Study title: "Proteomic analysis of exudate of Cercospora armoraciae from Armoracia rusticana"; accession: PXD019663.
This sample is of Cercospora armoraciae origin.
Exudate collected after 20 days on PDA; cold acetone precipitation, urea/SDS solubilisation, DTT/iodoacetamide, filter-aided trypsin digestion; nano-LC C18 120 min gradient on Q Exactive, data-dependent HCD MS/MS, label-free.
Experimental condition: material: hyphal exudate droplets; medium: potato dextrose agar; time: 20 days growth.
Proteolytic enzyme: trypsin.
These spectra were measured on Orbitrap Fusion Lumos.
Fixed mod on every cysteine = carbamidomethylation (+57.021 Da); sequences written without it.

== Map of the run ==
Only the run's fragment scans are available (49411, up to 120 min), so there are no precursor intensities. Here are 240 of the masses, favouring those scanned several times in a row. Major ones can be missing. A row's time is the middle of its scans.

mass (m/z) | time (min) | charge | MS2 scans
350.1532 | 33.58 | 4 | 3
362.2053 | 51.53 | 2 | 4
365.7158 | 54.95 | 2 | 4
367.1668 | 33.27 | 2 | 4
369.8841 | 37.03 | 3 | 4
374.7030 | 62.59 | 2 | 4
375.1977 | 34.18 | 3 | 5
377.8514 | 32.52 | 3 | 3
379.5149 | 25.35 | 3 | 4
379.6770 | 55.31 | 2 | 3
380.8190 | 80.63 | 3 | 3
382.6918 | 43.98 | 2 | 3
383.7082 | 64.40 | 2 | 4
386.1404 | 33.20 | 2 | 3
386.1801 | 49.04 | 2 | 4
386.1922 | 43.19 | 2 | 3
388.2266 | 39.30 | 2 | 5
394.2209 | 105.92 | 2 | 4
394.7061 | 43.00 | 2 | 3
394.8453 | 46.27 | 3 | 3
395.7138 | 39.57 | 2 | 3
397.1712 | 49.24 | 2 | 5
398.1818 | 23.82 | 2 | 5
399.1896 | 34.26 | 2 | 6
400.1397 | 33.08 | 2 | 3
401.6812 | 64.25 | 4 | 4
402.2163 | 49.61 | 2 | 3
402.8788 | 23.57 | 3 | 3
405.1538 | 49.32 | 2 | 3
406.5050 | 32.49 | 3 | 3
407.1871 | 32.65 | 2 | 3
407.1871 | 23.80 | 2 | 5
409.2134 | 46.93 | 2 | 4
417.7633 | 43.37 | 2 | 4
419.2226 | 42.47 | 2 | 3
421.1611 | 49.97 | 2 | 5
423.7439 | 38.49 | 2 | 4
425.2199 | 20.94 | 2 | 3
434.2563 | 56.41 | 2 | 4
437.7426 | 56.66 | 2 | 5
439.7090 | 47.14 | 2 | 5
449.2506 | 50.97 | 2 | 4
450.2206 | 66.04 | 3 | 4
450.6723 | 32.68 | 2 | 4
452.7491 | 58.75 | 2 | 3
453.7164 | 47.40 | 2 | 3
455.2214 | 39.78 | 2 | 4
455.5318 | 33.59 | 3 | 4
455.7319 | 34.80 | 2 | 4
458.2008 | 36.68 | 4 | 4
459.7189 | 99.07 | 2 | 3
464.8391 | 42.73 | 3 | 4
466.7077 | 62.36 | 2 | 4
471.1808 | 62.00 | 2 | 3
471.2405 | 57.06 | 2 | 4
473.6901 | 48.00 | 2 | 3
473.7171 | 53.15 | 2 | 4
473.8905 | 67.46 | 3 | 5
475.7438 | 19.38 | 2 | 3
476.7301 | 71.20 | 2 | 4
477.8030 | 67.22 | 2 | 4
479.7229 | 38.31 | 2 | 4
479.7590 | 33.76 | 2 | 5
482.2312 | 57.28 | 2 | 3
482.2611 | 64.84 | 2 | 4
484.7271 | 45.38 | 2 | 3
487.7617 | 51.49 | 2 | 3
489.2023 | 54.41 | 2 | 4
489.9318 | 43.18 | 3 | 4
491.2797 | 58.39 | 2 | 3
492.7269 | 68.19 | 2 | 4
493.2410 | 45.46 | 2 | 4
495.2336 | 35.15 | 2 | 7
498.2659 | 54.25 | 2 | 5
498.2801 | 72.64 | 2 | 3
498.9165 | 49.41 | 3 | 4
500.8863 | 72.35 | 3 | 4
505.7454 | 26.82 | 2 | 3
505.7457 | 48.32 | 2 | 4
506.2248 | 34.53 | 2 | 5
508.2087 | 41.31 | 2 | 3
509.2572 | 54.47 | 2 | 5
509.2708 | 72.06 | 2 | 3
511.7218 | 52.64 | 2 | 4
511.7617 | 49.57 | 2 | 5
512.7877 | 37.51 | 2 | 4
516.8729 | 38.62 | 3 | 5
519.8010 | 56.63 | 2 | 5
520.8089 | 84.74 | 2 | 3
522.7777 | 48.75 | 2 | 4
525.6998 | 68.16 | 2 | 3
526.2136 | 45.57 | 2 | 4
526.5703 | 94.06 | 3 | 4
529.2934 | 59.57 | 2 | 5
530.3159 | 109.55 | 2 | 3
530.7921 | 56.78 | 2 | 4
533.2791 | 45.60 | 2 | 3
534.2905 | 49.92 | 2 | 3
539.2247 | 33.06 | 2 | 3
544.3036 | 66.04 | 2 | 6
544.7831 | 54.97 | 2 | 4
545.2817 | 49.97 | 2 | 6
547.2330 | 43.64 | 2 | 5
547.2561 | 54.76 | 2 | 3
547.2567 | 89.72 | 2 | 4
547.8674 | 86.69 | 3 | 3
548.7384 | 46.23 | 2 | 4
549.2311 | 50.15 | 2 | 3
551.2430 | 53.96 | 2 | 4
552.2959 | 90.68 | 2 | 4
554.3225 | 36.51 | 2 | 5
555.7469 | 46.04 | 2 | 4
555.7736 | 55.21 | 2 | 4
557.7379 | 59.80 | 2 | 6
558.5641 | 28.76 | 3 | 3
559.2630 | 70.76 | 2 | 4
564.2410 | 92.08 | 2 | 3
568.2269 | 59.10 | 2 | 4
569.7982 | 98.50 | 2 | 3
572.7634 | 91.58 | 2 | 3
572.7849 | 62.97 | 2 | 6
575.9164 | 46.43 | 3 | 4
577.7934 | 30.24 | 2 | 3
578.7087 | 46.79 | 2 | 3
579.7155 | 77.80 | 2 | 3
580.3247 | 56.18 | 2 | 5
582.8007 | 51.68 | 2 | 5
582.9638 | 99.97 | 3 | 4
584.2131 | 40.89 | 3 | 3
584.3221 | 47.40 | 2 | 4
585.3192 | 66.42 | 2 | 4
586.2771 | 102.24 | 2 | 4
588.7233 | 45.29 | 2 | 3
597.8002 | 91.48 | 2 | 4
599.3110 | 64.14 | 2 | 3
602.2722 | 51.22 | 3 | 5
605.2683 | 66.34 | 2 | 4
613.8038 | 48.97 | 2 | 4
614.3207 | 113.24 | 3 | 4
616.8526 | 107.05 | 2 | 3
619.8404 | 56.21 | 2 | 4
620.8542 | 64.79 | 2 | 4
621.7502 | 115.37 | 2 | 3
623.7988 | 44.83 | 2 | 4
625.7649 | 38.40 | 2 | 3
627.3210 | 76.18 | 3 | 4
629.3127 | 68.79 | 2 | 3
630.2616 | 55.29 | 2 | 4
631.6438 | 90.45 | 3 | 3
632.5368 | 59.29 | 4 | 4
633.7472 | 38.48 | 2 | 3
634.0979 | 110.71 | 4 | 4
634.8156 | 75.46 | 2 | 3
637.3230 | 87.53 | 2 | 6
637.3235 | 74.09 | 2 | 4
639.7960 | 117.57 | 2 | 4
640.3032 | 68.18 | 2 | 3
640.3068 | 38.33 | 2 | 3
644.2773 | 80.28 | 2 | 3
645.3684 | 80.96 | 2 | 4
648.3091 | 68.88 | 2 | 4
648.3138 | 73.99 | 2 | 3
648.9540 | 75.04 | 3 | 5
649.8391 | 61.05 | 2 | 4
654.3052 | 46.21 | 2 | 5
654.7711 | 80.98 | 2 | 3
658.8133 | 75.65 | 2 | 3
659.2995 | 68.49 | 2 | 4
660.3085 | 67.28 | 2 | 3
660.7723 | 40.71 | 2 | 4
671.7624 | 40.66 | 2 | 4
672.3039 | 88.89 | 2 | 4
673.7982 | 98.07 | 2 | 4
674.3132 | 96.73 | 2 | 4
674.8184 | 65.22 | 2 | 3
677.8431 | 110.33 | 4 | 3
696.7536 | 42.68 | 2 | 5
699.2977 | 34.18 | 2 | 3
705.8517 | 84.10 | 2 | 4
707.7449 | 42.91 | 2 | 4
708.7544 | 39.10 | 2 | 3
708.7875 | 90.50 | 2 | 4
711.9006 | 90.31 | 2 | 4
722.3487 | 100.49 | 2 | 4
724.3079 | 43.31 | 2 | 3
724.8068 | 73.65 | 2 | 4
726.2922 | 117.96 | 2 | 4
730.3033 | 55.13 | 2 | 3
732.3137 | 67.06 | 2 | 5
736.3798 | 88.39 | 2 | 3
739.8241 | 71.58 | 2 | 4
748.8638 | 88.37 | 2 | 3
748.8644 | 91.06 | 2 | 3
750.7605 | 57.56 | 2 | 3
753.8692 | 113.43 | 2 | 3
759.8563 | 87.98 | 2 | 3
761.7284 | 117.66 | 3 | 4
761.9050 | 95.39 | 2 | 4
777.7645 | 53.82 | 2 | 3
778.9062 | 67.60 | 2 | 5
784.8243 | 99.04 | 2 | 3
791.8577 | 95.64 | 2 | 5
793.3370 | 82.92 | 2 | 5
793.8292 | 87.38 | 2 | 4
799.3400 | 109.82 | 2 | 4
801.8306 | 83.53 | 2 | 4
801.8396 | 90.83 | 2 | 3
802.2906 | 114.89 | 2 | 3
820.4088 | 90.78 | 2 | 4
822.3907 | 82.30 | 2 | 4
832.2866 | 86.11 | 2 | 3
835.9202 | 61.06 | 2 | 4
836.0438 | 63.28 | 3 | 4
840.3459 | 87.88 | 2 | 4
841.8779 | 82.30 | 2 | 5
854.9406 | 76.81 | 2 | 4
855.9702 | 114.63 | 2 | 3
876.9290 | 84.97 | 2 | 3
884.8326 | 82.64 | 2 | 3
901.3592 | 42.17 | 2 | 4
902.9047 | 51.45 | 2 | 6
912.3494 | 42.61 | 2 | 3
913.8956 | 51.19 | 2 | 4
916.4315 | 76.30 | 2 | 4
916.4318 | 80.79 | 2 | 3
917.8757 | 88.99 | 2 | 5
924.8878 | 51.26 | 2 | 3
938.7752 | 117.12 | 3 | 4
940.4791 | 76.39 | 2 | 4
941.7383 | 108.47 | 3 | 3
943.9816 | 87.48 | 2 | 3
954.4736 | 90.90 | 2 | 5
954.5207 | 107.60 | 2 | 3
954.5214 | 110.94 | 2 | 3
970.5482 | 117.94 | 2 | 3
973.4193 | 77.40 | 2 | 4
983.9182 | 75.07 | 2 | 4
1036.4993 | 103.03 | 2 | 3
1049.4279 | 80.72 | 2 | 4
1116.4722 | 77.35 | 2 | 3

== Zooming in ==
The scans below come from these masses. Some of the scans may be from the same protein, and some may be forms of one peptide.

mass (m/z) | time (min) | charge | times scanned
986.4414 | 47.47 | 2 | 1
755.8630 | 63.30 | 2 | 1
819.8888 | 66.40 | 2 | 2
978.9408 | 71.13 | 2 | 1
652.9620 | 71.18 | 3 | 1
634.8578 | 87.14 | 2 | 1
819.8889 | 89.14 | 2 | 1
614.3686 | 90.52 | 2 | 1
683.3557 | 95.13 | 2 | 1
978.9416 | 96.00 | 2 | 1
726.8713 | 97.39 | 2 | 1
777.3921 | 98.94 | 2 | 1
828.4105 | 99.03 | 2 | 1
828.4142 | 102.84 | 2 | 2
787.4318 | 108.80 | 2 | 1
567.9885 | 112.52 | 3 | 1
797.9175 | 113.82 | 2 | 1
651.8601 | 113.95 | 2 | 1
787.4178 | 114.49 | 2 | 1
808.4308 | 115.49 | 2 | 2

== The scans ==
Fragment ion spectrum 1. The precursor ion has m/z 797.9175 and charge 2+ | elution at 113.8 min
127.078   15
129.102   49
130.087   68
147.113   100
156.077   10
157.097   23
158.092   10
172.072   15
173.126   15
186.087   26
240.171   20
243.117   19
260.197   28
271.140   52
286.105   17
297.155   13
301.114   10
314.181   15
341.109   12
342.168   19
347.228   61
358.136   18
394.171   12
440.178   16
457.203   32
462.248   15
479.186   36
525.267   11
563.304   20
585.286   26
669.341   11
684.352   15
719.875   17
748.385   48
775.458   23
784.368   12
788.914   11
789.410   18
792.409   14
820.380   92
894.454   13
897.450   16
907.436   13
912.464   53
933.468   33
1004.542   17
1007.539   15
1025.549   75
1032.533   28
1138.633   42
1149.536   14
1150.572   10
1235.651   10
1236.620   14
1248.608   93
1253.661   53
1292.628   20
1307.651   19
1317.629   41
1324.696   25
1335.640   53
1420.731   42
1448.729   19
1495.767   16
Peptide call: VGNADIIDLVTDSIK + a sodium ion in place of a proton (+21.982 Da) (site open) (prob. 0.90)
Labelled peaks:
147.113 y1
1248.608 b12
820.380 b8
1025.549 y9
130.087 y1-NH3
347.228 y3
1253.661 y11
912.464 y8
1335.640 b13
271.140 b3
129.102 a2
748.385 y14++
1420.731 y13-H2O
1138.633 y10
1317.629 b13-H2O
933.468 b9
457.203 b5
1032.533 b10
260.197 y2
186.087 int(NA)
1324.696 y12
775.458 y7
157.097 b2
563.304 y5
1448.729 b14
1307.651 a13
358.136 int(GNAD)
789.410 p-NH3++
719.875 y13++
1004.542 a10
1495.767 y14
440.178 b5-NH3
172.072 int(GN)
1007.539 y9-H2O
894.454 y8-H2O
788.914 p-H2O++
301.114 int(NAD)
158.092 int(NA-CO)
1235.651 y11-H2O

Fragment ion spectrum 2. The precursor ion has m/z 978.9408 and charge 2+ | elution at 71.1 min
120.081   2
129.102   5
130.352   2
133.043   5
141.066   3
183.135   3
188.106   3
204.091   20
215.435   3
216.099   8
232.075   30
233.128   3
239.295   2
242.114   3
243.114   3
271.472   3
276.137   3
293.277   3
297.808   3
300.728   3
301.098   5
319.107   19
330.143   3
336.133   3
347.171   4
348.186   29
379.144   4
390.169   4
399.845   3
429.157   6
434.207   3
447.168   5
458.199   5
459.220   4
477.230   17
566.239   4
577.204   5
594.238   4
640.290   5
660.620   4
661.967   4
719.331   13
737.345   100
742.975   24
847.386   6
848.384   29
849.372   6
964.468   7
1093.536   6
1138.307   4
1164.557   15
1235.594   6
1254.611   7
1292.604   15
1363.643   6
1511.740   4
Peptide call: CASQFAGAAEVQPYEGSGK (prob. 0.99)
Labelled peaks:
737.345 y7
232.075 b2
848.384 y8-NH3
348.186 y4
319.107 b3
477.230 y5
1292.604 y13
1164.557 y11
719.331 y7-H2O
216.099 int(SQ)
964.468 y9
847.386 y8-H2O
1093.536 y10
1363.643 y14
1235.594 y12
429.157 b4-H2O
133.043 a1
447.168 b4
640.290 y6
301.098 b3-H2O
577.204 b5-NH3
129.102 y1-H2O
566.239 a5
594.238 b5
459.220 y5-H2O
347.171 int(QFA)
120.081 immonium F

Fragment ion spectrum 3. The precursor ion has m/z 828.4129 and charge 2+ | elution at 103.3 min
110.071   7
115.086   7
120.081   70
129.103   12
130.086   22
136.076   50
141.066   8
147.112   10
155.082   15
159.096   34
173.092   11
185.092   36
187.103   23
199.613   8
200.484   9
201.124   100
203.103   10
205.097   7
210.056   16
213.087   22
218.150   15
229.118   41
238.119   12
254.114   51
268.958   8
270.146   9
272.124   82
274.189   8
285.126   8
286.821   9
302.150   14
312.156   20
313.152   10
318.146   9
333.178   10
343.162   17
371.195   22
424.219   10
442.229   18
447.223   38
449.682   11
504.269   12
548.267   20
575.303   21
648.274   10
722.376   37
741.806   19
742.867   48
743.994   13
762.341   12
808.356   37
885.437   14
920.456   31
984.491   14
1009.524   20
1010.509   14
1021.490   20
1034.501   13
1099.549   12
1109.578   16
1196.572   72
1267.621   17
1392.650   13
Peptide call: TTSVAPDVYFAN[Deamidated]LEK (prob. 0.90)
Labelled peaks:
272.124 b3-H2O
1196.572 y10
120.081 immonium F
136.076 immonium Y
447.223 int(FAN[Deamidated]L)
722.376 y6
185.092 b2-H2O
371.195 b4-H2O
130.086 y1-NH3
575.303 y5
312.156 int(PDV)
442.229 b5-H2O
1267.621 y11
984.491 y8
885.437 y7
1099.549 y9
504.269 y4
129.103 y1-H2O
203.103 b2
147.112 y1

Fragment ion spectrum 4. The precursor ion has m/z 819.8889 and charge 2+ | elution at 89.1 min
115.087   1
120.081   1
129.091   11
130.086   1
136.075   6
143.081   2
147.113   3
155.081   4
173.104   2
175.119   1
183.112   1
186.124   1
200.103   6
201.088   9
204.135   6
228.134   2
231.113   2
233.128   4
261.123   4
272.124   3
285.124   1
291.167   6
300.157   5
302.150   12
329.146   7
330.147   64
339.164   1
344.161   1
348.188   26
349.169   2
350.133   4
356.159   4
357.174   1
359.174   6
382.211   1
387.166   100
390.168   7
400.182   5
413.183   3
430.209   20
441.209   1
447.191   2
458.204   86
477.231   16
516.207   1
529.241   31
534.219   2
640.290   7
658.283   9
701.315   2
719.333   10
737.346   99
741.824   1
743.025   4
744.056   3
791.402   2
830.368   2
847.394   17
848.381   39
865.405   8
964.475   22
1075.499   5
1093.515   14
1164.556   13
Against scan 2, the neutral mass is about 318.10 Da lighter. Recurring here: that scan's y4, y5, y6, y7, y9, y10 and y11.
Peptide call: QFAGAAEVQPYEGSGK (prob. 0.98)
Labelled peaks:
387.166 b4-NH3
737.346 y7
458.204 b5-NH3
330.147 b3-NH3
848.381 y8-NH3
529.241 b6-NH3
348.188 y4
964.475 y9
847.394 y8-H2O
477.231 y5
1093.515 y10
1164.556 y11
719.333 y7-H2O
658.283 b7-NH3
201.088 int(AE)
865.405 y8
390.168 int(PYE)
640.290 y6
329.146 int(GAAE)
204.135 y2
200.103 int(AGA)
136.075 immonium Y
291.167 y3
300.157 int(AEV)
1075.499 y10-H2O
261.123 int(PY)
233.128 int(PY-CO)
350.133 int(YEG)
272.124 int(AAE)
147.113 y1
228.134 int(VQ)
143.081 int(AA)
447.191 int(PYEG)
534.219 int(PYEGS)
357.174 int(EVQ)
120.081 immonium F
186.124 y2-H2O
115.087 int(AA-CO)
339.164 int(EVQ-H2O)
130.086 y1-NH3

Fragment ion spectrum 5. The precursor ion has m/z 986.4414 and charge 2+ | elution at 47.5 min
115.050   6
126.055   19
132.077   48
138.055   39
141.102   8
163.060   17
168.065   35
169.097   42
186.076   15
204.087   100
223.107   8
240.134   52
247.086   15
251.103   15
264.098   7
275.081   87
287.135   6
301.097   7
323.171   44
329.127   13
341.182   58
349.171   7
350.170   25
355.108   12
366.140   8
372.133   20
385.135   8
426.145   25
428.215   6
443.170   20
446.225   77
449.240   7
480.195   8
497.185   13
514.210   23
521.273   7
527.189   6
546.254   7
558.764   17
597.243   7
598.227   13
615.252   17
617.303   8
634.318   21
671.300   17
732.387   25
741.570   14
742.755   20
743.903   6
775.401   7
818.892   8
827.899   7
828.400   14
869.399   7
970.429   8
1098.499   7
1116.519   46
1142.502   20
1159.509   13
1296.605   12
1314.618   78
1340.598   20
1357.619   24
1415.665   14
Peptide call: NCPAAQ[Deamidated]PTPADDGTKPSDK isolated at M+1 (prob. 0.70) / NCPAAQPTPADDGTKPSDK isolated at M+2 (prob. 0.10)
Either deamidation, or the instrument picked a heavier isotope.
Labelled peaks (first sequence):
275.081 b2
446.225 y4
240.134 int(PAA)
732.387 y7
426.145 b4-NH3
514.210 b5
443.170 b4
372.133 b3
247.086 a2
497.185 b5-NH3
329.127 int(CPA)
355.108 b3-NH3
349.171 y3
428.215 y4-H2O

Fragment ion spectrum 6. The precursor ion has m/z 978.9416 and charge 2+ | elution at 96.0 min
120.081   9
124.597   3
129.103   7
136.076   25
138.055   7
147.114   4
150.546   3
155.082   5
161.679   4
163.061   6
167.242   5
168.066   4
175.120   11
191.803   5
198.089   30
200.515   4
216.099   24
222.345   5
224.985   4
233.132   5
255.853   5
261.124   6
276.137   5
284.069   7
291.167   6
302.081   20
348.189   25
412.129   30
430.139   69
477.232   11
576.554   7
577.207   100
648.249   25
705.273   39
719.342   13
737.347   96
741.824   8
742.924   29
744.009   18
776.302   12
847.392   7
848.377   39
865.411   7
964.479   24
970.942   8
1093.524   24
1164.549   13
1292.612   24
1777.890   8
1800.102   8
The same precursor as scan 2, but 25 min later. Recurring here: that scan's y4, y5, y7, y9, y10, y11 and y13.
Peptide call: CASQFAGAAEVQPYEGSGK (prob. 0.99)
Labelled peaks:
577.207 b5-NH3
737.347 y7
430.139 b4-NH3
705.273 b7-NH3
848.377 y8-NH3
198.089 int(SQ-H2O)
648.249 b6-NH3
348.189 y4
136.076 immonium Y
1093.524 y10
216.099 int(SQ)
1292.612 y13
964.479 y9
1164.549 y11
719.342 y7-H2O
776.302 b8-NH3
477.232 y5
120.081 immonium F
129.103 y1-H2O
865.411 y8
847.392 y8-H2O
291.167 y3
261.124 int(PY)
276.137 int(QF)
147.114 y1

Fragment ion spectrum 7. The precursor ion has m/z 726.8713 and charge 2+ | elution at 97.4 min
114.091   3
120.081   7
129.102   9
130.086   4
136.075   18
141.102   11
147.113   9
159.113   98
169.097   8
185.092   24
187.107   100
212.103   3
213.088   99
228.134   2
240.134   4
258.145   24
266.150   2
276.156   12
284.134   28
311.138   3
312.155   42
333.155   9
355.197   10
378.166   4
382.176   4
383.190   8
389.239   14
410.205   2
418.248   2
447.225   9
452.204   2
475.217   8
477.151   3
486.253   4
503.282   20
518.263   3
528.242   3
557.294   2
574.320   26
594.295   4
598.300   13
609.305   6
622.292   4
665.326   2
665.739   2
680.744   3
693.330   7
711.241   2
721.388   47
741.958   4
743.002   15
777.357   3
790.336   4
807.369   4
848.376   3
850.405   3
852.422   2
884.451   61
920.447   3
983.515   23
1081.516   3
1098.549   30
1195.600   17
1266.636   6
Peptide call: SVAPDVYFANLEK (prob. 0.99)
Labelled peaks:
187.107 b2
213.088 int(PD)
159.113 a2
884.451 y7
721.388 y6
312.155 int(PDV)
1098.549 y9
574.320 y5
185.092 int(PD-CO)
258.145 b3
983.515 y8
503.282 y4
136.075 immonium Y
1195.600 y10
389.239 y3
598.300 y10++
276.156 y2
355.197 b4
147.113 y1
333.155 int(FAN)
129.102 y1-H2O
169.097 b2-H2O
475.217 int(PDVY)
383.190 int(VAPD)
120.081 immonium F
1266.636 y11
378.166 int(DVY)
130.086 y1-NH3
382.176 int(YFA)
486.253 y4-NH3
240.134 b3-H2O
311.138 int(YF)
1081.516 y9-NH3
557.294 y5-NH3
410.205 int(VYF)
228.134 int(NL)

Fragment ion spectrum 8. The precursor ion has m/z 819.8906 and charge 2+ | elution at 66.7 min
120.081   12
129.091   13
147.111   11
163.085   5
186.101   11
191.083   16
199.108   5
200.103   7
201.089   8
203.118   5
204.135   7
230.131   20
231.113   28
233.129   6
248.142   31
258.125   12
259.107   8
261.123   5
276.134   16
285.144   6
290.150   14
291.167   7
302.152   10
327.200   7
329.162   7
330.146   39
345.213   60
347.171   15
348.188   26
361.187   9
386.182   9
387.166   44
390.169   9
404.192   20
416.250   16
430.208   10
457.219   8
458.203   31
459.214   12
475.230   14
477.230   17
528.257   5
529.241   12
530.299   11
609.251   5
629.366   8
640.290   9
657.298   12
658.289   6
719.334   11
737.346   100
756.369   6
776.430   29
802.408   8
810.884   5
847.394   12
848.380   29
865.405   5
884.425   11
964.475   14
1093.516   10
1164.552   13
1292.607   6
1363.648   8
Same precursor as scan 4, but 22 min earlier. Shared peaks include scan 4's y4, y5, y6, y7, y8, y9, y10 and y11.
Peptide call: QFAGAAEVQPYEGSGK (prob. 0.99)
Labelled peaks:
737.346 y7
387.166 b4-NH3
330.146 b3-NH3
458.203 b5-NH3
248.142 a2
848.380 y8-NH3
348.188 y4
404.192 b4
477.230 y5
276.134 b2
347.171 b3
964.475 y9
475.230 b5
1164.552 y11
120.081 immonium F
529.241 b6-NH3
258.125 b2-H2O
657.298 b7-H2O
847.394 y8-H2O
147.111 y1
884.425 b9-H2O
719.334 y7-H2O
1093.516 y10
640.290 y6
386.182 b4-H2O
457.219 b5-H2O
259.107 b2-NH3
201.089 int(AE)
1363.648 y14
200.103 int(AGA)
204.135 y2
291.167 y3
329.162 b3-H2O
756.369 b8-H2O
658.289 b7-NH3
233.129 int(PY-CO)
1292.607 y13
261.123 int(PY)
865.405 y8
528.257 b6-H2O
810.884 p-H2O++

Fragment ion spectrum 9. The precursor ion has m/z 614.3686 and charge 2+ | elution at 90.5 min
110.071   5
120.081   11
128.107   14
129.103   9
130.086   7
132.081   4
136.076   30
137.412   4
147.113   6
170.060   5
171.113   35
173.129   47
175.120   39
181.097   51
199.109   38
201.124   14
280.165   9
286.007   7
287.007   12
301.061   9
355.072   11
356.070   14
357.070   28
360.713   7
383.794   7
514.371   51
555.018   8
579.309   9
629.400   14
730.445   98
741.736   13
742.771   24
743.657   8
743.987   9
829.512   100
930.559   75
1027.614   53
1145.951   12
Peptide call: VTPTVTDIIIR (prob. 0.99)
Labelled peaks:
829.512 y7
730.445 y6
930.559 y8
1027.614 y9
181.097 int(TP-H2O)
514.371 y4
173.129 a2
175.120 y1
199.109 int(TP)
171.113 int(TP-CO)
201.124 b2
629.400 y5
280.165 b3-H2O

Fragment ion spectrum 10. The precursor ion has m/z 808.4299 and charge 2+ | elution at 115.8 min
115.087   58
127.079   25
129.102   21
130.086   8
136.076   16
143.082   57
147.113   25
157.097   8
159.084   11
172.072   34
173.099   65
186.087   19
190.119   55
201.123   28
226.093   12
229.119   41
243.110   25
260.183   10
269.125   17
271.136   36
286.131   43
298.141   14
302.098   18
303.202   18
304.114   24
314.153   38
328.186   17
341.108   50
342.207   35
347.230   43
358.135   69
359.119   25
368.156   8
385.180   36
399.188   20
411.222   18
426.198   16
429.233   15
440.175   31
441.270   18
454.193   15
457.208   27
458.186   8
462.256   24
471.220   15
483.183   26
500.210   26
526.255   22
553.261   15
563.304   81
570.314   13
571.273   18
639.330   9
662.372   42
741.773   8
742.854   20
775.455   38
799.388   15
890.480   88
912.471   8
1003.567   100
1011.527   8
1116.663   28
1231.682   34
Compared with scan 1, this peptide measures about 21.02 Da heavier. The peaks in common include scan 1's y1, y3, y5 and y7.
Peptide call: [Carbamyl]-VGNADIIDLVTDSIK (prob. 0.50)
Labelled peaks:
1003.567 y9
890.480 y8
563.304 y5
358.135 int(GNAD)
115.087 a1
143.082 b1
347.230 y3
662.372 y6
775.455 y7
385.180 b4
1231.682 y11
500.210 b5
483.183 b5-NH3
147.113 y1
243.110 int(GNA)
462.256 y4
304.114 int(TDS)
129.102 y1-H2O
441.270 int(IDLV)
328.186 int(DLV)
429.233 int(DLVT)
130.086 y1-NH3
368.156 b4-NH3

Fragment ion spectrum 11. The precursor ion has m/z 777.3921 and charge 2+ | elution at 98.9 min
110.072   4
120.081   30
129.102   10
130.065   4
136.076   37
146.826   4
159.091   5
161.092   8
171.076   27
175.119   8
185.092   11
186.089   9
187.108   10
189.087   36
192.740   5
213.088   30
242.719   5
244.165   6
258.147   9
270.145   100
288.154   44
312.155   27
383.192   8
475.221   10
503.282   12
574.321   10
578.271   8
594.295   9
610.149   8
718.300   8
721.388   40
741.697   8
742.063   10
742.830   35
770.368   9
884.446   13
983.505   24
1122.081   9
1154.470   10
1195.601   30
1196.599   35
Against scan 7, the neutral mass is about 101.04 Da heavier. Recurring here: scan 7's y4, y5, y6, y7, y8 and y10. Shifted by that mass: that scan's b2 to 288.154 (b3 here).
Peptide call: TSVAPDVYFANLEK (prob. 0.99)
Labelled peaks:
270.145 b3-H2O
288.154 b3
721.388 y6
136.076 immonium Y
189.087 b2
1196.599 y10 iso1
120.081 immonium F
1195.601 y10
213.088 int(PD)
171.076 b2-H2O
312.155 int(PDV)
983.505 y8
884.446 y7
503.282 y4
185.092 int(PD-CO)
187.108 int(SV)
129.102 y1-H2O
574.321 y5
475.221 int(PDVY)
258.147 y2-H2O
186.089 int(AN)
383.192 int(VAPD)
161.092 a2

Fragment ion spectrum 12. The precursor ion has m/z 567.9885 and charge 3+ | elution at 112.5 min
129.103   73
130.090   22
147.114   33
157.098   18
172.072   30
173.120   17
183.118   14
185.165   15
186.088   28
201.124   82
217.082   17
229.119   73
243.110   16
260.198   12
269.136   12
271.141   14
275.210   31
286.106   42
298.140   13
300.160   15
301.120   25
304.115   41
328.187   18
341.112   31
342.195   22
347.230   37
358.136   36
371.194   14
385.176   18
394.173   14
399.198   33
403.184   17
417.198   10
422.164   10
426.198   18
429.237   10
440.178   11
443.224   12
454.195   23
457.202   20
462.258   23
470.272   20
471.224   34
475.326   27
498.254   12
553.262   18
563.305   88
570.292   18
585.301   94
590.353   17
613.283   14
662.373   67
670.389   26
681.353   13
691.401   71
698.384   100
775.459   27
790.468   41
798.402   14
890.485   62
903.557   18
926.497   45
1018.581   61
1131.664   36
Peptide call: VGNADIIDLVTDSIKK isolated at M+1 (prob. 0.99)
Labelled peaks:
129.103 a2
691.401 y6
1018.581 y9
286.106 int(TDS-H2O)
304.115 int(TDS)
790.468 y7
358.136 int(GNAD)
1131.664 y10
147.114 y1
275.210 y2
475.326 y4
457.202 b5
903.557 y8
570.292 b6
553.262 b6-NH3
157.098 b2
328.187 int(DLV)
403.184 int(VTDS)
590.353 y5
243.110 int(GNA)
271.141 b3
798.402 b8
440.178 b5-NH3
429.237 int(DLVT)
417.198 int(TDSI)

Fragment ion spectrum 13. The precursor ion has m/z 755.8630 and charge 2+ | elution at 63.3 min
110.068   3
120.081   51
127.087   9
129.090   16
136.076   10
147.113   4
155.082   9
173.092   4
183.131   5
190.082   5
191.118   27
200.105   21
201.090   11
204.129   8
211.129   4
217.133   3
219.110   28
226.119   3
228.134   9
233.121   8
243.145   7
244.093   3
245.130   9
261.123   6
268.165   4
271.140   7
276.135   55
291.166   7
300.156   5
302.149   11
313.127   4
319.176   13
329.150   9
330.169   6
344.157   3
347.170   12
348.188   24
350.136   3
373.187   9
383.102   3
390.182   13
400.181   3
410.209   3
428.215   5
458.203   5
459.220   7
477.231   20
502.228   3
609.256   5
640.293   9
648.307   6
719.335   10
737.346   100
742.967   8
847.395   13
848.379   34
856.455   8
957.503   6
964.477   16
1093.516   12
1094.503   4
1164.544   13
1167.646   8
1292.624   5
Against scan 4, the neutral mass is about 128.05 Da lighter. Shared peaks include scan 4's y3, y4, y5, y6, y7, y9, y10 and y11.
Peptide call: FAGAAEVQPYEGSGK (prob. 0.99)
Labelled peaks:
737.346 y7
276.135 b3
120.081 immonium F
848.379 y8-NH3
219.110 b2
191.118 a2
348.188 y4
200.105 int(AGA)
477.231 y5
964.477 y9
847.395 y8-H2O
319.176 a4
1164.544 y11
347.170 b4
1093.516 y10
719.335 y7-H2O
136.076 immonium Y
228.134 int(VQ)
640.293 y6
271.140 int(AGAA)
291.166 y3
459.220 y5-H2O
261.123 int(PY)
300.156 int(AEV)
1292.624 y13
428.215 int(AEVQ)
147.113 y1
226.119 int(QP)
350.136 int(YEG)

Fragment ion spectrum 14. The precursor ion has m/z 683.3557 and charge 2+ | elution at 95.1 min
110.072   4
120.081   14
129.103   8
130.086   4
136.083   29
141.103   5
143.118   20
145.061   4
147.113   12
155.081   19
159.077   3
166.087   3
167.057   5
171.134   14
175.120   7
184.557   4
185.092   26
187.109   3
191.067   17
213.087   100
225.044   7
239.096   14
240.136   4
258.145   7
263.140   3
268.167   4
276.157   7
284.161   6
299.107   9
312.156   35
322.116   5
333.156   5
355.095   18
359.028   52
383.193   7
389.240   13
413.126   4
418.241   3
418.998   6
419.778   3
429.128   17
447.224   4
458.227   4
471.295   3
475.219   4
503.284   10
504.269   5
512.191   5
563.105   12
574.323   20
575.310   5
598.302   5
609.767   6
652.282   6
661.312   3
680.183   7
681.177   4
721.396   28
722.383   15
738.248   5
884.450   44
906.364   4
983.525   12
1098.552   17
Compared with scan 7, this peptide measures about 87.03 Da lighter. The peaks in common include scan 7's y3, y4, y5, y6, y7, y8, y9 and y10++. Shifted by that mass: scan 7's b4 to 268.167 (b3 here).
Peptide call: VAPDVYFANLEK (prob. 0.99)
Labelled peaks:
884.450 y7
312.156 int(PDV)
721.396 y6
574.323 y5
143.118 a2
1098.552 y9
120.081 immonium F
389.240 y3
147.113 y1
983.525 y8
503.284 y4
129.103 y1-H2O
383.193 b4
258.145 y2-H2O
276.157 y2
333.156 int(FAN)
598.302 y10++
268.167 b3
130.086 y1-NH3
475.219 int(PDVY)

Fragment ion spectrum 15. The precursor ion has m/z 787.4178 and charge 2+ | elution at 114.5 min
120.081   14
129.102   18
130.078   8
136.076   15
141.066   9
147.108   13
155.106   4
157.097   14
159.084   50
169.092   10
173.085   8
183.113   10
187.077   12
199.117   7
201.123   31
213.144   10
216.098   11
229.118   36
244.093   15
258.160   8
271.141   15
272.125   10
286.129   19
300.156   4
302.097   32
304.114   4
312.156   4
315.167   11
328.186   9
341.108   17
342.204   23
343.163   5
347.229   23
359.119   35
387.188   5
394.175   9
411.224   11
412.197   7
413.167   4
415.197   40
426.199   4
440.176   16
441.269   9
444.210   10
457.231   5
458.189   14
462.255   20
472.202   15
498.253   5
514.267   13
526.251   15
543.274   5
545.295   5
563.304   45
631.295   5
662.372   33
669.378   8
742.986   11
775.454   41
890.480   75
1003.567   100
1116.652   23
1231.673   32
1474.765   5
Relative to scan 1, the neutral mass is about 21.00 Da lighter. Recurring here: that scan's b2, y3, y5 and y7. Moved by the same mass: scan 1's y14 to 1474.765.
Peptide call: VGN[Deamidated]ADIIDLVTDSIK (prob. 0.95)
Labelled peaks:
1003.567 y9
890.480 y8
563.304 y5
775.454 y7
229.118 int(DI)
359.119 int(GN[Deamidated]AD)
662.372 y6
1231.673 y11
302.097 int(N[Deamidated]AD)
201.123 int(VT)
1116.652 y10
342.204 int(DII)
347.229 y3
462.255 y4
129.102 a2
440.176 b5-H2O
244.093 int(GN[Deamidated]A)
458.189 b5
157.097 b2
315.167 a4
183.113 int(VT-H2O)
272.125 b3
441.269 int(IDLV)
328.186 int(DLV)
457.231 int(DIID)
343.163 b4
545.295 y5-H2O
1474.765 y14
300.156 int(ADI)
304.114 int(TDS)

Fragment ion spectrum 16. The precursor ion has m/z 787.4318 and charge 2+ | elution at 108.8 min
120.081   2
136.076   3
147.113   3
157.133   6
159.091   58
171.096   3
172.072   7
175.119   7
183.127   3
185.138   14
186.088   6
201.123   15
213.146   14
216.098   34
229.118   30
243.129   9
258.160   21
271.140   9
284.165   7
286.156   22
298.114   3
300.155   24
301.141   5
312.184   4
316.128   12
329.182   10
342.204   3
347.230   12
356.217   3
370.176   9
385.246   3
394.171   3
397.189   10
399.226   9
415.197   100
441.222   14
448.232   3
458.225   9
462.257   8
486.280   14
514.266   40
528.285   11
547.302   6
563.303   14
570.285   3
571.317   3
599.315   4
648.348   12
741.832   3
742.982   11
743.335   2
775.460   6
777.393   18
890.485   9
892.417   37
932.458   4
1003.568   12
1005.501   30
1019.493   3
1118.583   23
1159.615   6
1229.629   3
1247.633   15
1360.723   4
Peptide call: VGNADIIDLVTDSIK isolated at M+1 (prob. 0.90)
Labelled peaks:
563.303 y5
347.230 y3
1003.568 y9
271.140 b3
890.485 y8
462.257 y4
775.460 y7
147.113 y1
570.285 b6

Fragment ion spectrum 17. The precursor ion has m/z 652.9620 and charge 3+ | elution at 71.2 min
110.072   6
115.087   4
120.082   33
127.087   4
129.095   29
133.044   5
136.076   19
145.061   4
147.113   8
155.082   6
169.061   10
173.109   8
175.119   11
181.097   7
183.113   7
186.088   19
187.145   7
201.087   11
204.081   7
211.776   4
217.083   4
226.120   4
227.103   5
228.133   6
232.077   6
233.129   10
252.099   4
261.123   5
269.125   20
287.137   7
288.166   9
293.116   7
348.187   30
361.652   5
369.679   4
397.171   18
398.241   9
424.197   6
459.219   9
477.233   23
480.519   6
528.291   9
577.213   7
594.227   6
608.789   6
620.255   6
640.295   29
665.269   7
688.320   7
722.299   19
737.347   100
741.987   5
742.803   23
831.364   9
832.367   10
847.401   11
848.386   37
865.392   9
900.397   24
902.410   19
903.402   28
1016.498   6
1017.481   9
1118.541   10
Same neutral mass as scan 2, in a different charge state and at about the same time. The peaks in common include scan 2's b2, b5, y4, y5, y6 and y7.
Peptide call: CASQFAGAAEVQPYEGSGK (prob. 0.99)
Labelled peaks:
737.347 y7
848.386 y8-NH3
120.082 immonium F
348.187 y4
640.295 y6
477.233 y5
269.125 int(ASQ-H2O)
722.299 b7
136.076 immonium Y
847.401 y8-H2O
201.087 int(AE)
233.129 int(PY-CO)
865.392 y8
459.219 y5-H2O
147.113 y1
287.137 int(ASQ)
293.116 int(YE)
577.213 b5-NH3
665.269 b6
204.081 a2
594.227 b5
232.077 b2
424.197 y8-H2O++
228.133 int(VQ)
133.044 a1
261.123 int(PY)
226.120 int(QP)
145.061 int(GS)

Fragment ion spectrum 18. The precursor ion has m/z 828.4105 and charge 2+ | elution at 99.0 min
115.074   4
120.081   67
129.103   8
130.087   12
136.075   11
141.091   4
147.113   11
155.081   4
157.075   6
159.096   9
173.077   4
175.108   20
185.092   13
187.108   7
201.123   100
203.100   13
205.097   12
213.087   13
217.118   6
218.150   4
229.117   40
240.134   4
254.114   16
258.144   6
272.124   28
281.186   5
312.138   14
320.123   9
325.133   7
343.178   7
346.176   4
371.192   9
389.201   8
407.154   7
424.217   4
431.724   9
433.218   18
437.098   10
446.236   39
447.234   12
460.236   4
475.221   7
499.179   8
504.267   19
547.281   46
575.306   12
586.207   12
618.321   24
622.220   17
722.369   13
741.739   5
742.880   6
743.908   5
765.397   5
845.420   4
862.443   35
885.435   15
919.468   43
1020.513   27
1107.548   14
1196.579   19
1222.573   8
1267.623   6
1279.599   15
The same precursor as scan 3, but 4 min earlier. Shared peaks include scan 3's b2, y1, y4, y5, y6, y7, y10 and y11.
Peptide call: TTSVAPDVYFAN[Deamidated]LEK (prob. 0.95)
Labelled peaks:
120.081 immonium F
272.124 b3-H2O
175.108 a2
504.267 y4
1196.579 y10
885.435 y7
185.092 b2-H2O
203.100 b2
722.369 y6
575.306 y5
130.087 y1-NH3
147.113 y1
136.075 immonium Y
371.192 b4-H2O
129.103 y1-H2O
389.201 b4
475.221 int(PDVY)
1267.623 y11
258.144 y2-H2O
460.236 b5

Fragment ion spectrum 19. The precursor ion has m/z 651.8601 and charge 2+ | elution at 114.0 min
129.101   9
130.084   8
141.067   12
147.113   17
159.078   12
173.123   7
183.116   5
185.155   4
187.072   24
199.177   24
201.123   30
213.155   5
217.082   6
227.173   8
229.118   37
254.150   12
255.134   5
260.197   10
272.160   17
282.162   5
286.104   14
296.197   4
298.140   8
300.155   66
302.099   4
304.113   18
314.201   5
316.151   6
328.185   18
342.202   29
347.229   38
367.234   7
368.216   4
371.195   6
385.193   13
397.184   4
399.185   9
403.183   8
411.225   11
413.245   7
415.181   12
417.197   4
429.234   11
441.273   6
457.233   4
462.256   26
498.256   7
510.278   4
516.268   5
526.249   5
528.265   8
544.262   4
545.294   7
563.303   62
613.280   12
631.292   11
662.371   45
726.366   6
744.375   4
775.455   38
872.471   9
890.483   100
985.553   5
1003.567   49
Relative to scan 15, this peptide measures about 271.12 Da lighter. Recurring here: scan 15's y3, y4, y5, y6, y7, y8 and y9. Shifted by that mass: scan 15's b5 to 187.072 (b2 here).
Peptide call: ADIIDLVTDSIK (prob. 0.99)
Labelled peaks:
890.483 y8
300.155 b3
563.303 y5
1003.567 y9
662.371 y6
775.455 y7
347.229 y3
229.118 int(DI)
201.123 int(VT)
342.202 int(DII)
462.256 y4
187.072 b2
328.185 int(DLV)
304.113 int(TDS)
272.160 a3
147.113 y1
286.104 int(TDS-H2O)
159.078 a2
429.234 int(DLVT)
260.197 y2
129.101 y1-H2O
872.471 y8-H2O
528.265 b5
403.183 int(VTDS)
298.140 int(VTD-H2O)
545.294 y5-H2O
217.082 int(TD)
441.273 int(IDLV)
316.151 int(VTD)
985.553 y9-H2O
417.197 int(TDSI)
457.233 int(DIID)

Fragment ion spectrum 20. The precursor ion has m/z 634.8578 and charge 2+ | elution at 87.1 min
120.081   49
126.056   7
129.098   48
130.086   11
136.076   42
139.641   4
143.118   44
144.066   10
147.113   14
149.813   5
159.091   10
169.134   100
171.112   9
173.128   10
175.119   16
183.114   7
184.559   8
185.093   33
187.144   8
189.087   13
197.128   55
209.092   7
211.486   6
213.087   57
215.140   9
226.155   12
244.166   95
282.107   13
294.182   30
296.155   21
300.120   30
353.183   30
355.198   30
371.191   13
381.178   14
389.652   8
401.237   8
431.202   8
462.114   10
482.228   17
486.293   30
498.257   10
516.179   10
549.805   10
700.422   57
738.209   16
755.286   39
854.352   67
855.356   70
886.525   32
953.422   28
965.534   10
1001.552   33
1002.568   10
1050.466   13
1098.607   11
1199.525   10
Peptide call: GLPDSVTIIEPK (prob. 0.99)
Labelled peaks:
244.166 y2
700.422 y6
143.118 a2
1001.552 y9
886.525 y8
300.120 int(PDS)
355.198 y3-H2O
486.293 y4
147.113 y1
282.107 int(PDS-H2O)
226.155 y2-H2O
130.086 y1-NH3
1098.607 y10
549.805 y10++
171.112 b2
401.237 int(SVTI)

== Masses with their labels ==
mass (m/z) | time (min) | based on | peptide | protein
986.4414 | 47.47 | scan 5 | NCPAAQ[Deamidated]PTPADDGTKPSDK isolated at M+1 (uncertain) | Uncharacterized protein (A0A9P3FB84), if the peptide is right
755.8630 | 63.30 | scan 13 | FAGAAEVQPYEGSGK | Uncharacterized protein (A0A9P3FB84)
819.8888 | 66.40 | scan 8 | QFAGAAEVQPYEGSGK | Uncharacterized protein (A0A9P3FB84)
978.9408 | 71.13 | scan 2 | CASQFAGAAEVQPYEGSGK | Uncharacterized protein (A0A9P3FB84)
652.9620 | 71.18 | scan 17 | CASQFAGAAEVQPYEGSGK | Uncharacterized protein (A0A9P3FB84)
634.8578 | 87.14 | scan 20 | GLPDSVTIIEPK | 40S ribosomal protein S3 (A0A9P3CC24)
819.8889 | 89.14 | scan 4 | QFAGAAEVQPYEGSGK | Uncharacterized protein (A0A9P3FB84)
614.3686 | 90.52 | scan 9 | VTPTVTDIIIR | 40S ribosomal protein S3 (A0A9P3CC24)
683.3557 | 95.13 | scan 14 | VAPDVYFANLEK | Uncharacterized protein (A0A9P3FB84)
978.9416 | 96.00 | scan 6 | CASQFAGAAEVQPYEGSGK | Uncharacterized protein (A0A9P3FB84)
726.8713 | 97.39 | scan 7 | SVAPDVYFANLEK | Uncharacterized protein (A0A9P3FB84)
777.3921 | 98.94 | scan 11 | TSVAPDVYFANLEK | Uncharacterized protein (A0A9P3FB84)
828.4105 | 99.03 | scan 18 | TTSVAPDVYFAN[Deamidated]LEK | Uncharacterized protein (A0A9P3FB84)
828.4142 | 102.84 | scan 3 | TTSVAPDVYFAN[Deamidated]LEK | Uncharacterized protein (A0A9P3FB84)
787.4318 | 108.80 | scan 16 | VGNADIIDLVTDSIK isolated at M+1 | Ecp2 effector protein-like domain-containing protein (A0A9P3FFY1)
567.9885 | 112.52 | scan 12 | VGNADIIDLVTDSIKK isolated at M+1 | Ecp2 effector protein-like domain-containing protein (A0A9P3FFY1)
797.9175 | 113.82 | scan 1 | VGNADIIDLVTDSIK plus a sodium ion in place of a proton (+21.982 Da), site not determined | Ecp2 effector protein-like domain-containing protein (A0A9P3FFY1)
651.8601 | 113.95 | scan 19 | ADIIDLVTDSIK | Ecp2 effector protein-like domain-containing protein (A0A9P3FFY1)
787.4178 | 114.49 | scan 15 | VGN[Deamidated]ADIIDLVTDSIK | Ecp2 effector protein-like domain-containing protein (A0A9P3FFY1)
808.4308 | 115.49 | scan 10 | [Carbamyl]-VGNADIIDLVTDSIK (uncertain) | Ecp2 effector protein-like domain-containing protein (A0A9P3FFY1), if the peptide is right

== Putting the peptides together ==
- Scans 1, 12, 15, 16 and 19: 3 peptides of Ecp2 effector protein-like domain-containing protein (CKM354_000424000, A0A9P3FFY1, Cercospora kikuchii). These scans cover residues 171-186 of its 308 residues. Scan 10 may belong here too.
- Scans 2, 3, 4, 6, 7, 8, 11, 13, 14, 17 and 18: 7 peptides of Uncharacterized protein (CKM354_000434300, A0A9P3FB84, Cercospora kikuchii). These scans cover residues 58-91 of its 229 residues. Scan 5 may belong here too.
- Scans 9 and 20: 2 peptides of 40S ribosomal protein S3 (CKM354_000342700, A0A9P3CC24, Cercospora kikuchii). These scans cover residues 52-62 and 218-229 of its 275 residues.